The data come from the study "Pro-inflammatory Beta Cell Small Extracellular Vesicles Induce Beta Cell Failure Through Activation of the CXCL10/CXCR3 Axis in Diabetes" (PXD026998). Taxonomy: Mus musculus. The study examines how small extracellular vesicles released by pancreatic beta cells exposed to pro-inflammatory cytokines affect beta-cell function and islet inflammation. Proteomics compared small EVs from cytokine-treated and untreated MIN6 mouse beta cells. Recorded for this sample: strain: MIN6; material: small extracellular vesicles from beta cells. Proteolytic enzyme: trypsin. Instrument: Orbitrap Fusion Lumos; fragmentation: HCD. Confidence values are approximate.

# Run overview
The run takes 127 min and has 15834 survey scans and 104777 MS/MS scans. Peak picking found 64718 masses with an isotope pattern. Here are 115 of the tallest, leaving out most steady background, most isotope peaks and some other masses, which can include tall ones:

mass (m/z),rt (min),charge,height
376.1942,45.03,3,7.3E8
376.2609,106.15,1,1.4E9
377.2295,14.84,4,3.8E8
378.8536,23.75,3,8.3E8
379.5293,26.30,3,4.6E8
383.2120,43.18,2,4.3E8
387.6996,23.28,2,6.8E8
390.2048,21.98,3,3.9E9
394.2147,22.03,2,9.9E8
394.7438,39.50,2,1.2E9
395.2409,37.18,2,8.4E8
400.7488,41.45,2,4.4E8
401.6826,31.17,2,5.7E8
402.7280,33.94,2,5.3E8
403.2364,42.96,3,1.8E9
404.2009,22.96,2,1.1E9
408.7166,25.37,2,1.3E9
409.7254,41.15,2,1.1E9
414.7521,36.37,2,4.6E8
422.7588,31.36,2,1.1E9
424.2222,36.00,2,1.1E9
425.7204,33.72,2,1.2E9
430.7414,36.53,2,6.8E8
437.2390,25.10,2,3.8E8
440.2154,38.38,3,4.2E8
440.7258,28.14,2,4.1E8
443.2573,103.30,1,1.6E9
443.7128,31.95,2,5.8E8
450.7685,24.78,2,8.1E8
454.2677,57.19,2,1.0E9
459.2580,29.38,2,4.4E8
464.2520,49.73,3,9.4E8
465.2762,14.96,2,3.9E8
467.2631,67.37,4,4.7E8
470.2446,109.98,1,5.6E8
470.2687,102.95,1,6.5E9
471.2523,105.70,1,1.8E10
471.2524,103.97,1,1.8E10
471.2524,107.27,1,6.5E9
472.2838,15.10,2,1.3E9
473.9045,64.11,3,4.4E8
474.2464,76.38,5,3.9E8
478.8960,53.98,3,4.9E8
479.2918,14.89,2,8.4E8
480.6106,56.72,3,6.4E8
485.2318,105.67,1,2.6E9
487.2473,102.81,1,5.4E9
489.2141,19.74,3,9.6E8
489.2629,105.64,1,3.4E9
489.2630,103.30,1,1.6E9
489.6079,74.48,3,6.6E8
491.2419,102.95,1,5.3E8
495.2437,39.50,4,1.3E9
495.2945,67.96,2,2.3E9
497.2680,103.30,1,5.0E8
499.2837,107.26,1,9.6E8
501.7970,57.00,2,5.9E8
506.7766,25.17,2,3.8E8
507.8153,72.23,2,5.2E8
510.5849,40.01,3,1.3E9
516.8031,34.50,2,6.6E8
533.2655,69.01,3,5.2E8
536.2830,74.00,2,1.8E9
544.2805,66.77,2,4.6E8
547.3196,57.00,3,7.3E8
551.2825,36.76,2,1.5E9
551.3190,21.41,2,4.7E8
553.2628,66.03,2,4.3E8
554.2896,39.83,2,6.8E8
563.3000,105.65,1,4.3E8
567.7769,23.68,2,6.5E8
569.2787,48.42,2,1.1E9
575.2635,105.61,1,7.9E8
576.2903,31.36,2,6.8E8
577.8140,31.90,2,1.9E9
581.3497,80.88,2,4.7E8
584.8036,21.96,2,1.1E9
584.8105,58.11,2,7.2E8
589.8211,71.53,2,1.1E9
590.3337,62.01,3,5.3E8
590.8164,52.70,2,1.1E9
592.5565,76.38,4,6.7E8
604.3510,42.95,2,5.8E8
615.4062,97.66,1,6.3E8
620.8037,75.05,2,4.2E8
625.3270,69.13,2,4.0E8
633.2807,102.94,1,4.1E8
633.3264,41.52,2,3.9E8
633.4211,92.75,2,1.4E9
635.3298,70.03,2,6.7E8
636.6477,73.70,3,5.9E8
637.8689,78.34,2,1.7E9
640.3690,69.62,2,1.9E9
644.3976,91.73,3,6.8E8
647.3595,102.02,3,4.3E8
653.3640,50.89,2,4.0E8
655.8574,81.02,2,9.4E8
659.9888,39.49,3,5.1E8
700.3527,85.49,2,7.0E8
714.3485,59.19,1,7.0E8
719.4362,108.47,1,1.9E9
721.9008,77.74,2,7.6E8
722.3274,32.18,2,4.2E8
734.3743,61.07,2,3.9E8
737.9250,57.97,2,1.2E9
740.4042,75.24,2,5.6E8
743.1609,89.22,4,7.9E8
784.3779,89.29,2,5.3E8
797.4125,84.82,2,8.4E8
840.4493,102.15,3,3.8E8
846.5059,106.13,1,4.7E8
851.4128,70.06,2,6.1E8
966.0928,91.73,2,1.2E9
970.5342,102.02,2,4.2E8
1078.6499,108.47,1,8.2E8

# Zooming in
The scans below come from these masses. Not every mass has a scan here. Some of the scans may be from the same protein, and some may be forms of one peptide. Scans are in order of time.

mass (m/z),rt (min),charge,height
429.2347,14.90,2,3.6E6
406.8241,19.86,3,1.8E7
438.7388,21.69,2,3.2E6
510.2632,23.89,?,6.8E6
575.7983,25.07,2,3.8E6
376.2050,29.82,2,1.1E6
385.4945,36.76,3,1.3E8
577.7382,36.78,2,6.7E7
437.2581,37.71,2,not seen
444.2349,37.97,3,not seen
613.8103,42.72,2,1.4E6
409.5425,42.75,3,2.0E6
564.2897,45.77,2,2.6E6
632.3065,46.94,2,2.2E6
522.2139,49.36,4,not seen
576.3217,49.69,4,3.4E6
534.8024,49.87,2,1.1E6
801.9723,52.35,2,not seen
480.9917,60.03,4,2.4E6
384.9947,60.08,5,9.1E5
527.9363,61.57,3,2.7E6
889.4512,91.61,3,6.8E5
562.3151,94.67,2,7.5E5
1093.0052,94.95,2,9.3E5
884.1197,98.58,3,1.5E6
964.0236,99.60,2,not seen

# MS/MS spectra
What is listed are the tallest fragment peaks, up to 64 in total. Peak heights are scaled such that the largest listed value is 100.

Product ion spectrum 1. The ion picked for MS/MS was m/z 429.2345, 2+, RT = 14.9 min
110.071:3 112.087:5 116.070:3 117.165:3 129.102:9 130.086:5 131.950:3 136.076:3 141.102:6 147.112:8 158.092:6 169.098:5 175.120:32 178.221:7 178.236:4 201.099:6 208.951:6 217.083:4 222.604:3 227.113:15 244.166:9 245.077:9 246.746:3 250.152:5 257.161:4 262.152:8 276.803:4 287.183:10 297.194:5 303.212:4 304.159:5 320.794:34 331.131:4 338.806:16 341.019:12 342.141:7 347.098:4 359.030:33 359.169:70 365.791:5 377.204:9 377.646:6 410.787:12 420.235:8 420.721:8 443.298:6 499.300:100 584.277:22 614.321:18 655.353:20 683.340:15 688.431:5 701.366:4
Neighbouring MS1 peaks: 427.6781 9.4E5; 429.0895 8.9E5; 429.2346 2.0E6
Assignment: SRDPGAVR [0.90]
Source protein: DNA replication licensing factor MCM7 (Mcm7, Q61881)
Peak assignments:
112.09 immonium R-NH3
158.09 y1-NH3
175.12 y1
227.11 b2-NH3
250.15 y5²⁺
257.16 y2-NH3
342.14 b3-NH3
359.17 b3
377.20 y7-NH3²⁺
420.24 parent-H2O²⁺
420.72 parent-NH3²⁺
499.30 y5
584.28 b6
614.32 y6
655.35 a7
683.34 b7

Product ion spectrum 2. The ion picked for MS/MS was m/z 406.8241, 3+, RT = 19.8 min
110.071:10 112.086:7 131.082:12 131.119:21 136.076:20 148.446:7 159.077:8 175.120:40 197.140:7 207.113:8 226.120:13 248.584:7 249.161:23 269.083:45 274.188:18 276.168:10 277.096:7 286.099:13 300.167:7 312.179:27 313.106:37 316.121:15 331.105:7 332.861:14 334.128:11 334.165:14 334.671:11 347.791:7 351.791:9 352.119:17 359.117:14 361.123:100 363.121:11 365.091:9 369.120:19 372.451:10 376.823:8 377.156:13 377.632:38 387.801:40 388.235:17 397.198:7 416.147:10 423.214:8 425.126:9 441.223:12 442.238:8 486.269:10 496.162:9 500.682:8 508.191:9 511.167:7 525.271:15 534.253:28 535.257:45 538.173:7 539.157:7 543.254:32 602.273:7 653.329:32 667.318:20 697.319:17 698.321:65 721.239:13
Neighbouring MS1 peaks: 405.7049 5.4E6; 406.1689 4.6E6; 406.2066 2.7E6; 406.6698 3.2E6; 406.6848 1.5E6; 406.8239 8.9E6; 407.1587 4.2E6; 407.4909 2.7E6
Assignment: unassigned

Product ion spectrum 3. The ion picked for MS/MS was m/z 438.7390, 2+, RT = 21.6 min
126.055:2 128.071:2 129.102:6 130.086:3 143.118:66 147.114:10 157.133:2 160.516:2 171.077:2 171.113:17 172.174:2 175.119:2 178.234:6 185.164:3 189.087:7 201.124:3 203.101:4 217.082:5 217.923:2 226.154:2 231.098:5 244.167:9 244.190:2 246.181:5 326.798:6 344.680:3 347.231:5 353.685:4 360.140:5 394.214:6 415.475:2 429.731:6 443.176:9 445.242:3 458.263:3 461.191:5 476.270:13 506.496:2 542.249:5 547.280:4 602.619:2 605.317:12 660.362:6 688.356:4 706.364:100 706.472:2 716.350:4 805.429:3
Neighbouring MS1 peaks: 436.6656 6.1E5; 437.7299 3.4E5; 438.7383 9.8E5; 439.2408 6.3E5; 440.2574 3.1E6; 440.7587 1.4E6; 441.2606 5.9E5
Assignment: AVTEETVK [0.99]
Source protein: Tryptophan--tRNA ligase, cytoplasmic (Wars1, P32921)
Peak assignments:
129.10 y1-H2O
130.09 y1-NH3
143.12 a2
147.11 y1
171.11 b2
201.12 internal VT
203.10 internal TE-CO
231.10 internal TE
244.17 a3
246.18 y2
344.68 y6-H2O²⁺
347.23 y3
353.69 y6²⁺
360.14 internal TEE
394.21 y7-H2O²⁺
429.73 parent-H2O²⁺
458.26 y4-H2O
461.19 internal TEET
476.27 y4
605.32 y5
688.36 y6-H2O
706.36 y6
805.43 y7

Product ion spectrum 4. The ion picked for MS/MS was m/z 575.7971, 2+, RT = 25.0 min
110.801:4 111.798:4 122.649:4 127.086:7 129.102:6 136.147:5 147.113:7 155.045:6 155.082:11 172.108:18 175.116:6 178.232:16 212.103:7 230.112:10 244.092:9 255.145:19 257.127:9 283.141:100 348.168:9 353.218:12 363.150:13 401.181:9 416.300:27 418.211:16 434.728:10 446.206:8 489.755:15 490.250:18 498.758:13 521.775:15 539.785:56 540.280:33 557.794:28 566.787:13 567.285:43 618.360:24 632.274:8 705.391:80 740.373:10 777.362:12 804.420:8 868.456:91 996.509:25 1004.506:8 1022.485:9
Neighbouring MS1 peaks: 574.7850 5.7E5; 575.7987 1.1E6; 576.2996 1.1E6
Assignment: (+26.02)-AGQYSSDLRK [0.50]
Peak assignments:
127.09 a2
129.10 y1-H2O
147.11 y1
155.08 b2
255.15 a3
283.14 b3
416.30 y3
418.21 a4
434.73 y7²⁺
446.21 b4
489.76 y8-H2O²⁺
490.25 y8-NH3²⁺
498.76 y8²⁺
566.79 parent-H2O²⁺
567.29 parent-NH3²⁺
618.36 y5
705.39 y6
868.46 y7
996.51 y8

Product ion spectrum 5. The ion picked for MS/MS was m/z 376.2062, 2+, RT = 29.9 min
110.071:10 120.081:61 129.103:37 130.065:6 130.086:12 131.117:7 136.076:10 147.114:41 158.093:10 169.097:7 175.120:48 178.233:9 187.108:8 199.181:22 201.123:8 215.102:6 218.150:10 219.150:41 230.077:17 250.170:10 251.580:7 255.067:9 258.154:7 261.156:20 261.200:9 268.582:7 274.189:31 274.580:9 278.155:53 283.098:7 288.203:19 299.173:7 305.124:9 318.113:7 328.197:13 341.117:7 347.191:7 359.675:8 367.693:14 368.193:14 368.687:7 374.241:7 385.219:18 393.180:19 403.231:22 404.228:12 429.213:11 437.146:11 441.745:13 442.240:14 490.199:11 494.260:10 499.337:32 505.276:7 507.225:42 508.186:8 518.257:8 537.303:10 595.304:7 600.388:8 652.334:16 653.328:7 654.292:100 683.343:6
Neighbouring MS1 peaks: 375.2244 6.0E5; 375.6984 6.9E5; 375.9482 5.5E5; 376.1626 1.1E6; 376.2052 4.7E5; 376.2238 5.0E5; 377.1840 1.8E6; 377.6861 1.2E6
Assignment: unknown

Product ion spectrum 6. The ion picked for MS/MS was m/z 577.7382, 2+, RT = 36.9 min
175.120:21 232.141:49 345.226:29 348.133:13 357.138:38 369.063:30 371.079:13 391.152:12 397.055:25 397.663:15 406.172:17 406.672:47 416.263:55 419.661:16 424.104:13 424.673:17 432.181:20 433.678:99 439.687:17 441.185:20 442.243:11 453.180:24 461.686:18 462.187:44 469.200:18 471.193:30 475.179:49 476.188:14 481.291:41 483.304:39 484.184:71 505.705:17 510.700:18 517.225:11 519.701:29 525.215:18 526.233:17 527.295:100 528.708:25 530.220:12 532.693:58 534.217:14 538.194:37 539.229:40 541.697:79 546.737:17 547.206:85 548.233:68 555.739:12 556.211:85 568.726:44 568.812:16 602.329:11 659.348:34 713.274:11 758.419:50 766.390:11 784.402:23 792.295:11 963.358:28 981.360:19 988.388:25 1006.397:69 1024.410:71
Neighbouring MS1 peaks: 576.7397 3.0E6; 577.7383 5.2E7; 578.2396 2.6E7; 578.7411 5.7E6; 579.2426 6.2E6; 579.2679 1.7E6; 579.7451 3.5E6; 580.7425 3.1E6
Assignment: VDEVGGEALGR with an iron(III) ion in place of three protons (+52.911 Da) (unlocalised) [0.90]
Peak assignments:
175.12 y1
232.14 y2
345.23 y3
369.06 a3
397.06 b3
416.26 y4
461.69 y9-H2O²⁺
527.30 y5-H2O
602.33 y6
659.35 y7
758.42 y8

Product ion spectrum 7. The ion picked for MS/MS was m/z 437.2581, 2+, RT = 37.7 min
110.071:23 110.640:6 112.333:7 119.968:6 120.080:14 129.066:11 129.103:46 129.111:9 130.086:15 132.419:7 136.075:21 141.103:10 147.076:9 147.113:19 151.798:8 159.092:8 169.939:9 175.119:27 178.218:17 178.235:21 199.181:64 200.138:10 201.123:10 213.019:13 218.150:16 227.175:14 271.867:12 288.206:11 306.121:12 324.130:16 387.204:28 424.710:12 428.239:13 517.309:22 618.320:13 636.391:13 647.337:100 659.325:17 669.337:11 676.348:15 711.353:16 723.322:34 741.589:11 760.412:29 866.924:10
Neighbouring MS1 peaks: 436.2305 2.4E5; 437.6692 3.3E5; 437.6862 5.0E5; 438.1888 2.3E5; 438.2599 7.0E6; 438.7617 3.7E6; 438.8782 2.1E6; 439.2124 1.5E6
Assignment: not identified

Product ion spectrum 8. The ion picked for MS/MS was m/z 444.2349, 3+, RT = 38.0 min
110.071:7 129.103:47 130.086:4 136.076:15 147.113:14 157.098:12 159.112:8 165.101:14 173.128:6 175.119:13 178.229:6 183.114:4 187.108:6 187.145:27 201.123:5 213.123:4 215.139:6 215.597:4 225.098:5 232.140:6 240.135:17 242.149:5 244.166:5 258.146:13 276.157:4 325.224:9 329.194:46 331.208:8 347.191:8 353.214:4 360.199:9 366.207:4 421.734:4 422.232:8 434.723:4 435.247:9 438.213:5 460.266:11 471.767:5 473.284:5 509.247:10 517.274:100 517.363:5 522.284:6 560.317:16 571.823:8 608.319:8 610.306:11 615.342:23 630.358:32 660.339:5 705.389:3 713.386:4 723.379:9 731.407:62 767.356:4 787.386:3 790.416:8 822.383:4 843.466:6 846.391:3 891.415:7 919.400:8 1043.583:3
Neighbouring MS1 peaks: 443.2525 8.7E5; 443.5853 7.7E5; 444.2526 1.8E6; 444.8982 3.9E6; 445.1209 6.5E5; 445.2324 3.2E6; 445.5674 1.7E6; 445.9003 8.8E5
Assignment: SHNVAVYSIQGR [0.90]
Source protein: Protein phosphatase 1L (Ppm1l, Q8BHN0)
Peak assignments:
110.07 immonium H
136.08 immonium Y
175.12 y1
225.10 b2
232.14 y2
360.20 y3
438.21 b4
473.28 y4
509.25 b5
560.32 y5
608.32 b6
723.38 y6

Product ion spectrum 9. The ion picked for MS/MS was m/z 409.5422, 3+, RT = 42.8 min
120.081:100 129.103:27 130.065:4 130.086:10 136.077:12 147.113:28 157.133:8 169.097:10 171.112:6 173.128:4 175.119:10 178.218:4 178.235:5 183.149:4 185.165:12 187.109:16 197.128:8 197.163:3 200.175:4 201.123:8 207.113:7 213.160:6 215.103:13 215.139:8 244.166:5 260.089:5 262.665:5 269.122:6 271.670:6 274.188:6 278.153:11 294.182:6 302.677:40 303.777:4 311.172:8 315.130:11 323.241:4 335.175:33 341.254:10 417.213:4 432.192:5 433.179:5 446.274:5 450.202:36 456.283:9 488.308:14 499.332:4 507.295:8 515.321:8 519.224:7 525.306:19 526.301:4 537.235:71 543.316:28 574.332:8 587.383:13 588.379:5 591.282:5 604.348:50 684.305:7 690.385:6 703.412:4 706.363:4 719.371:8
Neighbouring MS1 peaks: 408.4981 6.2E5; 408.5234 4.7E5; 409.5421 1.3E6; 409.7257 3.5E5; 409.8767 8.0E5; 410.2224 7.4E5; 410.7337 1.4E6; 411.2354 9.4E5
Assignment: KVLDSFSN(+0.98)GMK [0.99]
Peak assignments:
120.08 immonium F
129.10 y1-H2O
130.09 y1-NH3
147.11 y1
185.17 internal VL-CO
200.18 a2
213.16 internal VL
260.09 internal SN(+0.98)G
269.12 y5²⁺
278.15 y2
323.24 b3-H2O
335.18 y3
341.25 b3
432.19 y4-H2O
433.18 y4-NH3
450.20 y4
456.28 b4
515.32 a5
519.22 y5-H2O
525.31 b5-H2O
537.24 y5
543.32 b5
684.31 y6
690.39 b6

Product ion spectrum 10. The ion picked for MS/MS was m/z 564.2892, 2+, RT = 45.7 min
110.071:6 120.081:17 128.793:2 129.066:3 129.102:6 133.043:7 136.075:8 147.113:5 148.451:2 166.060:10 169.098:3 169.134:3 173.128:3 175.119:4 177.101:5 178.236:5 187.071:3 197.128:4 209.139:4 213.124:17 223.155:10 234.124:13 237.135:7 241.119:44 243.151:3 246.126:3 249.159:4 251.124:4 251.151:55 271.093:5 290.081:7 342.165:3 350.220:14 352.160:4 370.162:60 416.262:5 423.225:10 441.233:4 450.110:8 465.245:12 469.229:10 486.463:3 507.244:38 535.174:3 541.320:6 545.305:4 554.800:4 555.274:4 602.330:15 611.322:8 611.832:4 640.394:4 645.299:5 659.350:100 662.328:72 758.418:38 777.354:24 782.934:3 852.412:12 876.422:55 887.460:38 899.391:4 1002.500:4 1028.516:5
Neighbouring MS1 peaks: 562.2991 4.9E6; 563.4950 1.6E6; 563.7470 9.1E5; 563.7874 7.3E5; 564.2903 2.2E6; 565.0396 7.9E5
Compared with scan 6, the neutral mass is about 26.90 Da lighter. Shared peaks include that scan's y1, y4, y6, y7 and y8. Shifted by that mass: that scan's b3 to 370.16.
Assignment: (+26.02)-VDEVGGEALGR [0.80]
Peak assignments:
175.12 y1
187.07 internal GE
213.12 a2
241.12 b2
342.17 a3
370.16 b3
416.26 y4
441.23 a4
469.23 b4
545.31 y5
602.33 y6
659.35 y7
758.42 y8
887.46 y9

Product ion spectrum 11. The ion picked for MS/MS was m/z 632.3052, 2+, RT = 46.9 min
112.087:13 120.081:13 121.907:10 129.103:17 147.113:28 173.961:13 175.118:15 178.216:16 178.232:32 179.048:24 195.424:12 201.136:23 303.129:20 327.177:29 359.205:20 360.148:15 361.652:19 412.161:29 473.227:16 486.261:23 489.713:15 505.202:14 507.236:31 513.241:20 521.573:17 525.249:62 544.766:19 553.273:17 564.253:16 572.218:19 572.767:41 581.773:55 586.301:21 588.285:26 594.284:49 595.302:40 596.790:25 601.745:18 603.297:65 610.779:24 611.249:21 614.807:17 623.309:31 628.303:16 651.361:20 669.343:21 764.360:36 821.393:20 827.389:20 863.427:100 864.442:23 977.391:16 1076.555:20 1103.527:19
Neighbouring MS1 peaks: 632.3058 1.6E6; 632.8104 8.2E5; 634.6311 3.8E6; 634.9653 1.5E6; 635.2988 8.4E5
Assignment: not identified

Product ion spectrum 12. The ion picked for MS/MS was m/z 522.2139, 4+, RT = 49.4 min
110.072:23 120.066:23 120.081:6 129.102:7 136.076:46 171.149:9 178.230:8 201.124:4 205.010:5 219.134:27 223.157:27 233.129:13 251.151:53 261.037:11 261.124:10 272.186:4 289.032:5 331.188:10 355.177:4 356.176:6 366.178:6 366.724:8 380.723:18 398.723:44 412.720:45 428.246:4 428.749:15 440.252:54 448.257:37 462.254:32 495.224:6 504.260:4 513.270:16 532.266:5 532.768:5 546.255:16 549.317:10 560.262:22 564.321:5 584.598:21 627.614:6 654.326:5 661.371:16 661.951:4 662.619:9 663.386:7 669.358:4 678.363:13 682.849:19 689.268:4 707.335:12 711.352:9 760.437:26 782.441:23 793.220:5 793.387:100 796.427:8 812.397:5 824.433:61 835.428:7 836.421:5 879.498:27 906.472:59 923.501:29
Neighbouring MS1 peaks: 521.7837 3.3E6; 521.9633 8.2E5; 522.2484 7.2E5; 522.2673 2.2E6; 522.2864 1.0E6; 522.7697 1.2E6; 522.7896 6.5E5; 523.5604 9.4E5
Assignment: unknown
Part of the spectrum fits: HLDEGLFGR (2+), giving b2 251.15, b3 366.18, y5 549.32, y7 793.39, b7 812.40, y8 906.47

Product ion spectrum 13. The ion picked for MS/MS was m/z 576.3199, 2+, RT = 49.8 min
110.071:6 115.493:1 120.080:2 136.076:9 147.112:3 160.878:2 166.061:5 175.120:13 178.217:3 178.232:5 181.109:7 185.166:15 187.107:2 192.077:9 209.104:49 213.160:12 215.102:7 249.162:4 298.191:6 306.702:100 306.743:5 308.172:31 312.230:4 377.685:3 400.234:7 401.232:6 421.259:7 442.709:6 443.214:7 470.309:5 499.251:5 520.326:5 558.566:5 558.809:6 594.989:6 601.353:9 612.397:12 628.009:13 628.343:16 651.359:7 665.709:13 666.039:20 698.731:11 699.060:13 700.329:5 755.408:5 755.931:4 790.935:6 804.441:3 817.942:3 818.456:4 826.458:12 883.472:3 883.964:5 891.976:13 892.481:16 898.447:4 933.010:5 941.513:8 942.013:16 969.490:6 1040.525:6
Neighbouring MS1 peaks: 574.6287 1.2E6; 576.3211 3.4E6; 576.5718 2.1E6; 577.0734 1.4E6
Assignment: no confident match

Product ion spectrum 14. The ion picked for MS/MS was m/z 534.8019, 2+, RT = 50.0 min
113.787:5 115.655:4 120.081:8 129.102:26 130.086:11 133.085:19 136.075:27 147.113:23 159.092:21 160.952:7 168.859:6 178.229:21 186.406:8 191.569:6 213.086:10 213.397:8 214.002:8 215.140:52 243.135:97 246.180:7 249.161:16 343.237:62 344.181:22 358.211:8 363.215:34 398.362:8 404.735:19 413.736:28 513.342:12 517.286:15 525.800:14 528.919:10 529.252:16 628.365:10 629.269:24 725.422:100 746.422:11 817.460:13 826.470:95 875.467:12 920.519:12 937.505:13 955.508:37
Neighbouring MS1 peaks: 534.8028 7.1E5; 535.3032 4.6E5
Assignment: IETPDGIPVK [0.99]
Peak assignments:
129.10 y1-H2O
130.09 y1-NH3
147.11 y1
213.09 internal PD
215.14 a2
243.14 b2
246.18 y2
343.24 y3
344.18 b3
363.22 y7²⁺
404.74 y8-H2O²⁺
413.74 y8²⁺
513.34 y5
525.80 parent-H2O²⁺
628.37 y6
725.42 y7
826.47 y8
937.51 y9-H2O
955.51 y9

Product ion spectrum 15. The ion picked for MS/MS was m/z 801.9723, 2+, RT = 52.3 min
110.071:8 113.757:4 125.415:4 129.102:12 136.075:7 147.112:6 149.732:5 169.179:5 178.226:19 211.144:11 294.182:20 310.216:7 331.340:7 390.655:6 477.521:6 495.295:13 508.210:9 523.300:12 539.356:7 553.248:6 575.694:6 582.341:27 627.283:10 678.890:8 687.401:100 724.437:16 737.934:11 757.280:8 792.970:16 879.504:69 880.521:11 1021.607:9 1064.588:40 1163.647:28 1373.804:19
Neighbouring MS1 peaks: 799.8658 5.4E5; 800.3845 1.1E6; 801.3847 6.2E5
Assignment: KTPIVGQPSIPGGPVR [0.90]
Peak assignments:
211.14 internal PI
310.22 internal PIV
495.30 internal PIVGQ
539.36 b5
582.34 y6
678.89 y14-NH3²⁺
687.40 y14²⁺
724.44 b7
737.93 y15²⁺
792.97 parent-H2O²⁺
879.50 y9
1021.61 b10
1064.59 y11
1163.65 y12
1373.80 y14

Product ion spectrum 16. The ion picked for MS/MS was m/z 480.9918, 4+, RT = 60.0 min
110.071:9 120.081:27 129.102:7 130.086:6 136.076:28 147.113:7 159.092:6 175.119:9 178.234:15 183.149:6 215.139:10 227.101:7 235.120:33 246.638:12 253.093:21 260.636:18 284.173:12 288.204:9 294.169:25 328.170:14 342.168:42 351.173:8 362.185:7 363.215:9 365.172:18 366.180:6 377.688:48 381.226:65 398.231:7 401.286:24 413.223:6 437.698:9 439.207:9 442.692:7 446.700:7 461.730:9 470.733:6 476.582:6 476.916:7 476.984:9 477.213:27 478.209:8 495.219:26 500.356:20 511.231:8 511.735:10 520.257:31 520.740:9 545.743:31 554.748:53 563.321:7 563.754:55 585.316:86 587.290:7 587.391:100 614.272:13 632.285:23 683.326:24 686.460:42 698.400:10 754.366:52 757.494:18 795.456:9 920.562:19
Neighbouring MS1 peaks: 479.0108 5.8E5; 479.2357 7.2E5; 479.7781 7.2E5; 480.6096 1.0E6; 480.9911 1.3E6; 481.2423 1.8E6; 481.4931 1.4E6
Assignment: ELHDPHYFSPIGFPHK [0.99]
Source protein: Clusterin (Clu, Q06890)
Peak assignments:
110.07 immonium H
120.08 immonium F
129.10 y1-H2O
130.09 y1-NH3
136.08 immonium Y
147.11 y1
215.14 a2
284.17 y2
362.19 b3-H2O
363.22 y3-H2O
365.17 b6²⁺
366.18 internal LHD
381.23 y3
398.23 y7²⁺
437.70 b7-H2O²⁺
439.21 internal GFPH
446.70 b7²⁺
477.21 b4-H2O
495.22 b4
511.23 b8-H2O²⁺
511.74 b8-H2O²⁺ M+1
554.75 b9-H2O²⁺
563.75 b9²⁺
585.32 y5
632.29 internal PHYFS
698.40 y6
795.46 y7
Probable second peptide in the scan: RHPEYAVSVLLR (3+), giving y1 175.12, y2 288.20, b2 294.17, y3 401.29, y4 500.36, y5 587.39, b5 683.33, y6 686.46, b6 754.37, y7 757.49, y8 920.56

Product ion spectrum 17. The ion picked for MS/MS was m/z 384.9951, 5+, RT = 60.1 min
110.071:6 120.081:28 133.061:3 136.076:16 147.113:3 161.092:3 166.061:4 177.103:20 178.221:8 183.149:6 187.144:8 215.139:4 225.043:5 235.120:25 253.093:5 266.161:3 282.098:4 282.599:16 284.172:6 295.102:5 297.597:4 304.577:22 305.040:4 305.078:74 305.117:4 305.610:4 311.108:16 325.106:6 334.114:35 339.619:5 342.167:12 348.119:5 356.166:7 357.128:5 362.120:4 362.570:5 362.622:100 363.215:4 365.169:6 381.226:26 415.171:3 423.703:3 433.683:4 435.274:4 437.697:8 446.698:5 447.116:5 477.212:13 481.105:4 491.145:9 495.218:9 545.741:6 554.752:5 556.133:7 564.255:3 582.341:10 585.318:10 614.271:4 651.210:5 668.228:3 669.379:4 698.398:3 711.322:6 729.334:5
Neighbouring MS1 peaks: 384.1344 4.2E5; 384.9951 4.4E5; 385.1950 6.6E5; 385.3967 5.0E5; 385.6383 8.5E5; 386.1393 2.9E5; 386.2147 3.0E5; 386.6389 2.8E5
Same neutral mass as scan 16, at another charge and at about the same time. Recurring here: that scan's b4, b6²⁺, b7²⁺, y1, y2, y3, y5 and y6.
Assignment: ELHDPHYFSPIGFPHK [0.99]
Source protein: Clusterin (Clu, Q06890)
Peak assignments:
110.07 immonium H
120.08 immonium F
136.08 immonium Y
147.11 y1
215.14 a2
266.16 y2-H2O
284.17 y2
356.17 b6-H2O²⁺
363.22 y3-H2O
365.17 b6²⁺
381.23 y3
437.70 b7-H2O²⁺
446.70 b7²⁺
477.21 b4-H2O
495.22 b4
554.75 b9-H2O²⁺
585.32 y5
698.40 y6
711.32 b6-H2O
729.33 b6

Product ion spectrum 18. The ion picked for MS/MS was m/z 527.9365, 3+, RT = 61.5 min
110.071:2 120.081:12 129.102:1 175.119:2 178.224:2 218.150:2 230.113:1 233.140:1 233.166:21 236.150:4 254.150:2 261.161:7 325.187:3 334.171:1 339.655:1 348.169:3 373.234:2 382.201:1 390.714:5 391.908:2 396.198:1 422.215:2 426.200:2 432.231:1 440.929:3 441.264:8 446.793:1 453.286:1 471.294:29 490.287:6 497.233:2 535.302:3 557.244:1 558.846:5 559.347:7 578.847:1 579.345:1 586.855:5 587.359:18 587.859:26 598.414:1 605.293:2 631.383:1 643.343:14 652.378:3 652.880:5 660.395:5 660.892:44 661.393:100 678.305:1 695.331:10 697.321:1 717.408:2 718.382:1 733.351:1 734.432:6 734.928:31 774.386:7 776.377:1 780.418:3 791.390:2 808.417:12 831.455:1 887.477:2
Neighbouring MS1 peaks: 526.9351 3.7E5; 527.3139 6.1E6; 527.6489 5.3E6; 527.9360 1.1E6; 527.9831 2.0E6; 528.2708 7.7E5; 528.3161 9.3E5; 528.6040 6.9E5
Assignment: GNIHIC(+57.02)LMGDPGVAK [0.99]
Source protein: DNA replication licensing factor MCM7 (Mcm7, Q61881)
Peak assignments:
110.07 immonium H
129.10 y1-H2O
218.15 y2
236.15 y5²⁺
254.15 internal PGV
325.19 internal PGVA
339.66 b6-NH3²⁺
348.17 b6²⁺
396.20 b7-NH3²⁺
422.22 b4
471.29 y5
535.30 b5
643.34 y7
678.31 b6-NH3
695.33 b6
774.39 y8
780.42 a7
791.39 b7-NH3
808.42 b7
887.48 y9

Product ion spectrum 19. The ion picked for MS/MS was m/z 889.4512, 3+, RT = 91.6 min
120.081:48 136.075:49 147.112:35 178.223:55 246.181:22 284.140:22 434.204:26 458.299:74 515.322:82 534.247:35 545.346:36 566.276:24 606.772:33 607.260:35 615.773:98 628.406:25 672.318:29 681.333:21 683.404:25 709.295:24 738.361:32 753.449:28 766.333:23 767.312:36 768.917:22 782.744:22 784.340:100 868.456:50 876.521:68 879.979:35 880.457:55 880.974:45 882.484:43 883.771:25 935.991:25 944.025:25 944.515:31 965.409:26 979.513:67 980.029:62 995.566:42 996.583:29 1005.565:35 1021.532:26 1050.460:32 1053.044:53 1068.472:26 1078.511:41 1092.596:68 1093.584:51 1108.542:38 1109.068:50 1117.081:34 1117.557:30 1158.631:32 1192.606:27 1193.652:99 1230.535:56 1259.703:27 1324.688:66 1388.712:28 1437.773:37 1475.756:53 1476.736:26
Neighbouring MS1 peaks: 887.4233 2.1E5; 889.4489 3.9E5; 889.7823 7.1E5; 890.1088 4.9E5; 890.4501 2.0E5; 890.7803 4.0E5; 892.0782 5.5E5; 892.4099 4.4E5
Assignment: TGFQQM(+15.99)AQGLLSETYLEAHWIVK [0.99]
Source protein: DNA replication licensing factor MCM7 (Mcm7, Q61881)
Peak assignments:
120.08 immonium F
136.08 immonium Y
147.11 y1
246.18 y2
434.20 b4
545.35 y4
709.30 b6
753.45 y6
879.98 y15²⁺
882.48 y7
883.77 parent-NH3³⁺
965.41 b9
979.51 y17²⁺
995.57 y8
1053.04 y18²⁺
1078.51 b10
1108.54 y19-NH3²⁺
1117.08 y19²⁺
1158.63 y9
1259.70 y10
1388.71 y11
1475.76 y12

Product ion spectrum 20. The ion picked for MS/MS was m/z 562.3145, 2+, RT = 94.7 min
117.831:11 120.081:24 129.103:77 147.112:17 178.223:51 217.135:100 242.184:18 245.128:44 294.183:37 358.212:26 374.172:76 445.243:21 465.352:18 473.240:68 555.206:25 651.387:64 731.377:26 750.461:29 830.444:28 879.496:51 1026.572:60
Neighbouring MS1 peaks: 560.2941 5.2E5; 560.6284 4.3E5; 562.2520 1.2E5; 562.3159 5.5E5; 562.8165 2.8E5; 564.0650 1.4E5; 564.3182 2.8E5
Assignment: PFEVPFLKF [0.99]
Source protein: ADP-sugar pyrophosphatase (Nudt5, Q9JKX6)
Peak assignments:
120.08 immonium F
217.14 a2
242.18 internal LK
245.13 b2
294.18 y2
358.21 internal PFL
374.17 b3
445.24 a4
473.24 b4
651.39 y5
750.46 y6
830.44 b7
879.50 y7
1026.57 y8

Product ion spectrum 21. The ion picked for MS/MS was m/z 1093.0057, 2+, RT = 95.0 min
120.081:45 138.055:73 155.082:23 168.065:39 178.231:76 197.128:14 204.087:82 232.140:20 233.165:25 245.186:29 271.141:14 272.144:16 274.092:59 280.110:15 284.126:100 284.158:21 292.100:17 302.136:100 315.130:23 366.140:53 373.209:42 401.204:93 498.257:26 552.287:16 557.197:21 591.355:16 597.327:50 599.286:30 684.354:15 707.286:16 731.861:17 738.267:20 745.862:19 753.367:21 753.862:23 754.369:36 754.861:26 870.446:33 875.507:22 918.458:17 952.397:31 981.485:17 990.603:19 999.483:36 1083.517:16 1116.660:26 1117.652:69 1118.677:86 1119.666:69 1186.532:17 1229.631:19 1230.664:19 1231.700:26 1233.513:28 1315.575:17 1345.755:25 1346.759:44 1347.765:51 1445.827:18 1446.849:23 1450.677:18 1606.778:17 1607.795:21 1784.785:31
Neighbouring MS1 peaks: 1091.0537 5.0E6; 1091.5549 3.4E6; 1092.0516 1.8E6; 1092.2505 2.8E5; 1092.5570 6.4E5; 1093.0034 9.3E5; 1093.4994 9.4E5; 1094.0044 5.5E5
Assignment: ATEVPVSWESFNNGDC(+57.02)FIL [0.99]
Peak assignments:
120.08 immonium F
155.08 b2-H2O
245.19 y2
284.13 b3-H2O
302.14 b3
373.21 a4
401.20 b4
498.26 b5
552.29 y4
597.33 b6
599.29 internal PVSWE
684.35 b7
870.45 b8
999.48 b9
1186.53 y10
1315.58 y11
1784.79 y15

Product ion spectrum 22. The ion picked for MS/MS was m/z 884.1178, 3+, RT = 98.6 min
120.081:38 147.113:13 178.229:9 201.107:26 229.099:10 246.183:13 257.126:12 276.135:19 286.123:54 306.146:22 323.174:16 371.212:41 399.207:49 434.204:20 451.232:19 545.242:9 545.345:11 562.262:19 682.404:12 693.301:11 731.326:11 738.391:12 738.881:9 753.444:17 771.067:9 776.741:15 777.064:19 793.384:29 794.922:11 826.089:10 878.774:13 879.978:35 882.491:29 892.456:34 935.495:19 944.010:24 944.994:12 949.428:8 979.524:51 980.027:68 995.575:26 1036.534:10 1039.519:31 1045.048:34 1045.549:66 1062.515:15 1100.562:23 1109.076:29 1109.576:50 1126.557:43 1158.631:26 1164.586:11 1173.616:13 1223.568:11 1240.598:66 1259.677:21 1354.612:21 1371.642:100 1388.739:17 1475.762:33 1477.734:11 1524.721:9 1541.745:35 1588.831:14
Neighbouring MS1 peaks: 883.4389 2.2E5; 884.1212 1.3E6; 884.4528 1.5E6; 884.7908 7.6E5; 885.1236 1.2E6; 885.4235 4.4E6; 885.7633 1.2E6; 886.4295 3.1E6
Against scan 19, the neutral mass is about 16.00 Da lighter. Recurring here: that scan's y7, y8, y9, y10, y11, y12, y15²⁺ and y17²⁺. Shifted by that mass, divided by the ion's charge: that scan's b6 to 693.30, b9 to 949.43, b10 to 1062.52, y18²⁺ to 1045.05, y19²⁺ to 1109.08.
Assignment: TGFQQMAQGLLSETYLEAHWIVK [0.99]
Source protein: DNA replication licensing factor MCM7 (Mcm7, Q61881)
Peak assignments:
120.08 immonium F
147.11 y1
246.18 y2
257.13 internal QQ
276.14 internal FQ
306.15 b3
434.20 b4
451.23 internal LEAH
545.24 b5-NH3
545.35 y4
562.26 b5
682.40 y5
693.30 b6
738.39 y12²⁺
753.44 y6
794.92 y13²⁺
879.98 y15²⁺
882.49 y7
935.50 y16-NH3²⁺
944.01 y16²⁺
949.43 b9
979.52 y17²⁺
980.03 y17²⁺ M+1
995.58 y8
1036.53 y18-NH3²⁺
1045.05 y18²⁺
1045.55 y18²⁺ M+1
1062.52 b10
1100.56 y19-NH3²⁺
1109.08 y19²⁺
1109.58 y19²⁺ M+1
1158.63 y9
1164.59 y20-NH3²⁺
1259.68 y10
1388.74 y11
1475.76 y12
1588.83 y13

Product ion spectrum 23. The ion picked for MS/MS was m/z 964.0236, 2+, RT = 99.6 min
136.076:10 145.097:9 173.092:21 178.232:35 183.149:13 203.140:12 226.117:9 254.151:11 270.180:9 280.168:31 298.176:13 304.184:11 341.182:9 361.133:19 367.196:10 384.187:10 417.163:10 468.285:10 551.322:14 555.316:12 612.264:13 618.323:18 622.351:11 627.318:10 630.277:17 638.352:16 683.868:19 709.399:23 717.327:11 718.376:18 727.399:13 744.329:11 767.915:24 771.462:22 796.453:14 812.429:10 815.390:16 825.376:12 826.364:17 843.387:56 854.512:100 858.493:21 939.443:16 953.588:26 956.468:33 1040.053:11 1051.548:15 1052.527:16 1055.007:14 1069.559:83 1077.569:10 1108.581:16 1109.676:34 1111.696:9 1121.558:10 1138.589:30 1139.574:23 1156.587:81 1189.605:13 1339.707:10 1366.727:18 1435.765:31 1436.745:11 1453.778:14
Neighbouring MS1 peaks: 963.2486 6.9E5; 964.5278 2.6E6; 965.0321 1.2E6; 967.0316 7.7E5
Assignment: SGESPTANVLLSPLSVATAL [0.99]
Peak assignments:
145.10 internal TA-CO
173.09 internal TA
203.14 y2
280.17 internal LSP-H2O
298.18 internal LSP
304.18 y3
361.13 b4
384.19 internal PTAN
468.29 internal PLSVA
612.26 b7-H2O
630.28 b7
744.33 b8
771.46 y8
815.39 a9
825.38 b9-H2O
826.36 b9-NH3
843.39 b9
858.49 y9
939.44 b10-NH3
956.47 b10
1051.55 b11-H2O
1052.53 b11-NH3
1069.56 b11
1138.59 b12-H2O
1139.57 b12-NH3
1156.59 b12
1366.73 b14
1435.77 b15-H2O
1436.75 b15-NH3
1453.78 b15

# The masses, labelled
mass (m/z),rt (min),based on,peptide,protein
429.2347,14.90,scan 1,SRDPGAVR,Mcm7
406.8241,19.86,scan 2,unknown,-
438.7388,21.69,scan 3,AVTEETVK,Wars1
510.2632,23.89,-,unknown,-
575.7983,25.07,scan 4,(+26.02)-AGQYSSDLRK (only a guess),-
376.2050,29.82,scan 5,unknown,-
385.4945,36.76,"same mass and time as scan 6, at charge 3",VDEVGGEALGR with an iron(III) ion in place of three protons (+52.911 Da); the site is not settled,-
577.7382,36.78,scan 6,VDEVGGEALGR with an iron(III) ion in place of three protons (+52.911 Da); the site is not settled,-
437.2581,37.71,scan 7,unknown,-
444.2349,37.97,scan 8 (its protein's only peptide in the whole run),SHNVAVYSIQGR,Ppm1l (rests on one peptide)
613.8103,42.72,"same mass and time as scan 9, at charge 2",KVLDSFSN(+0.98)GMK,-
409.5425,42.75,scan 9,KVLDSFSN(+0.98)GMK,-
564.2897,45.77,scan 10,(+26.02)-VDEVGGEALGR (uncertain),-
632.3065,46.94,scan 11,unknown,-
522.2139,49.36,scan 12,unknown,-
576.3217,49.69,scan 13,unknown,-
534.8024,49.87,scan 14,IETPDGIPVK,-
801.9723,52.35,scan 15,KTPIVGQPSIPGGPVR,-
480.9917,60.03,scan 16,ELHDPHYFSPIGFPHK,Clu
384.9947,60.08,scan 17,ELHDPHYFSPIGFPHK,Clu
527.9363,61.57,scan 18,GNIHIC(+57.02)LMGDPGVAK,Mcm7
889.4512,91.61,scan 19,TGFQQM(+15.99)AQGLLSETYLEAHWIVK,Mcm7
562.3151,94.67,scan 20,PFEVPFLKF,Nudt5
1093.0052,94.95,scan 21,ATEVPVSWESFNNGDC(+57.02)FIL,-
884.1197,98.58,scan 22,TGFQQMAQGLLSETYLEAHWIVK,Mcm7
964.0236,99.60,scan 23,SGESPTANVLLSPLSVATAL,-

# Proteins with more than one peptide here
- Scans 1, 18, 19 and 22: 3 peptides of DNA replication licensing factor MCM7 (Mcm7, Q61881). These scans cover residues 113-120, 283-305 and 373-387 of its 719 residues.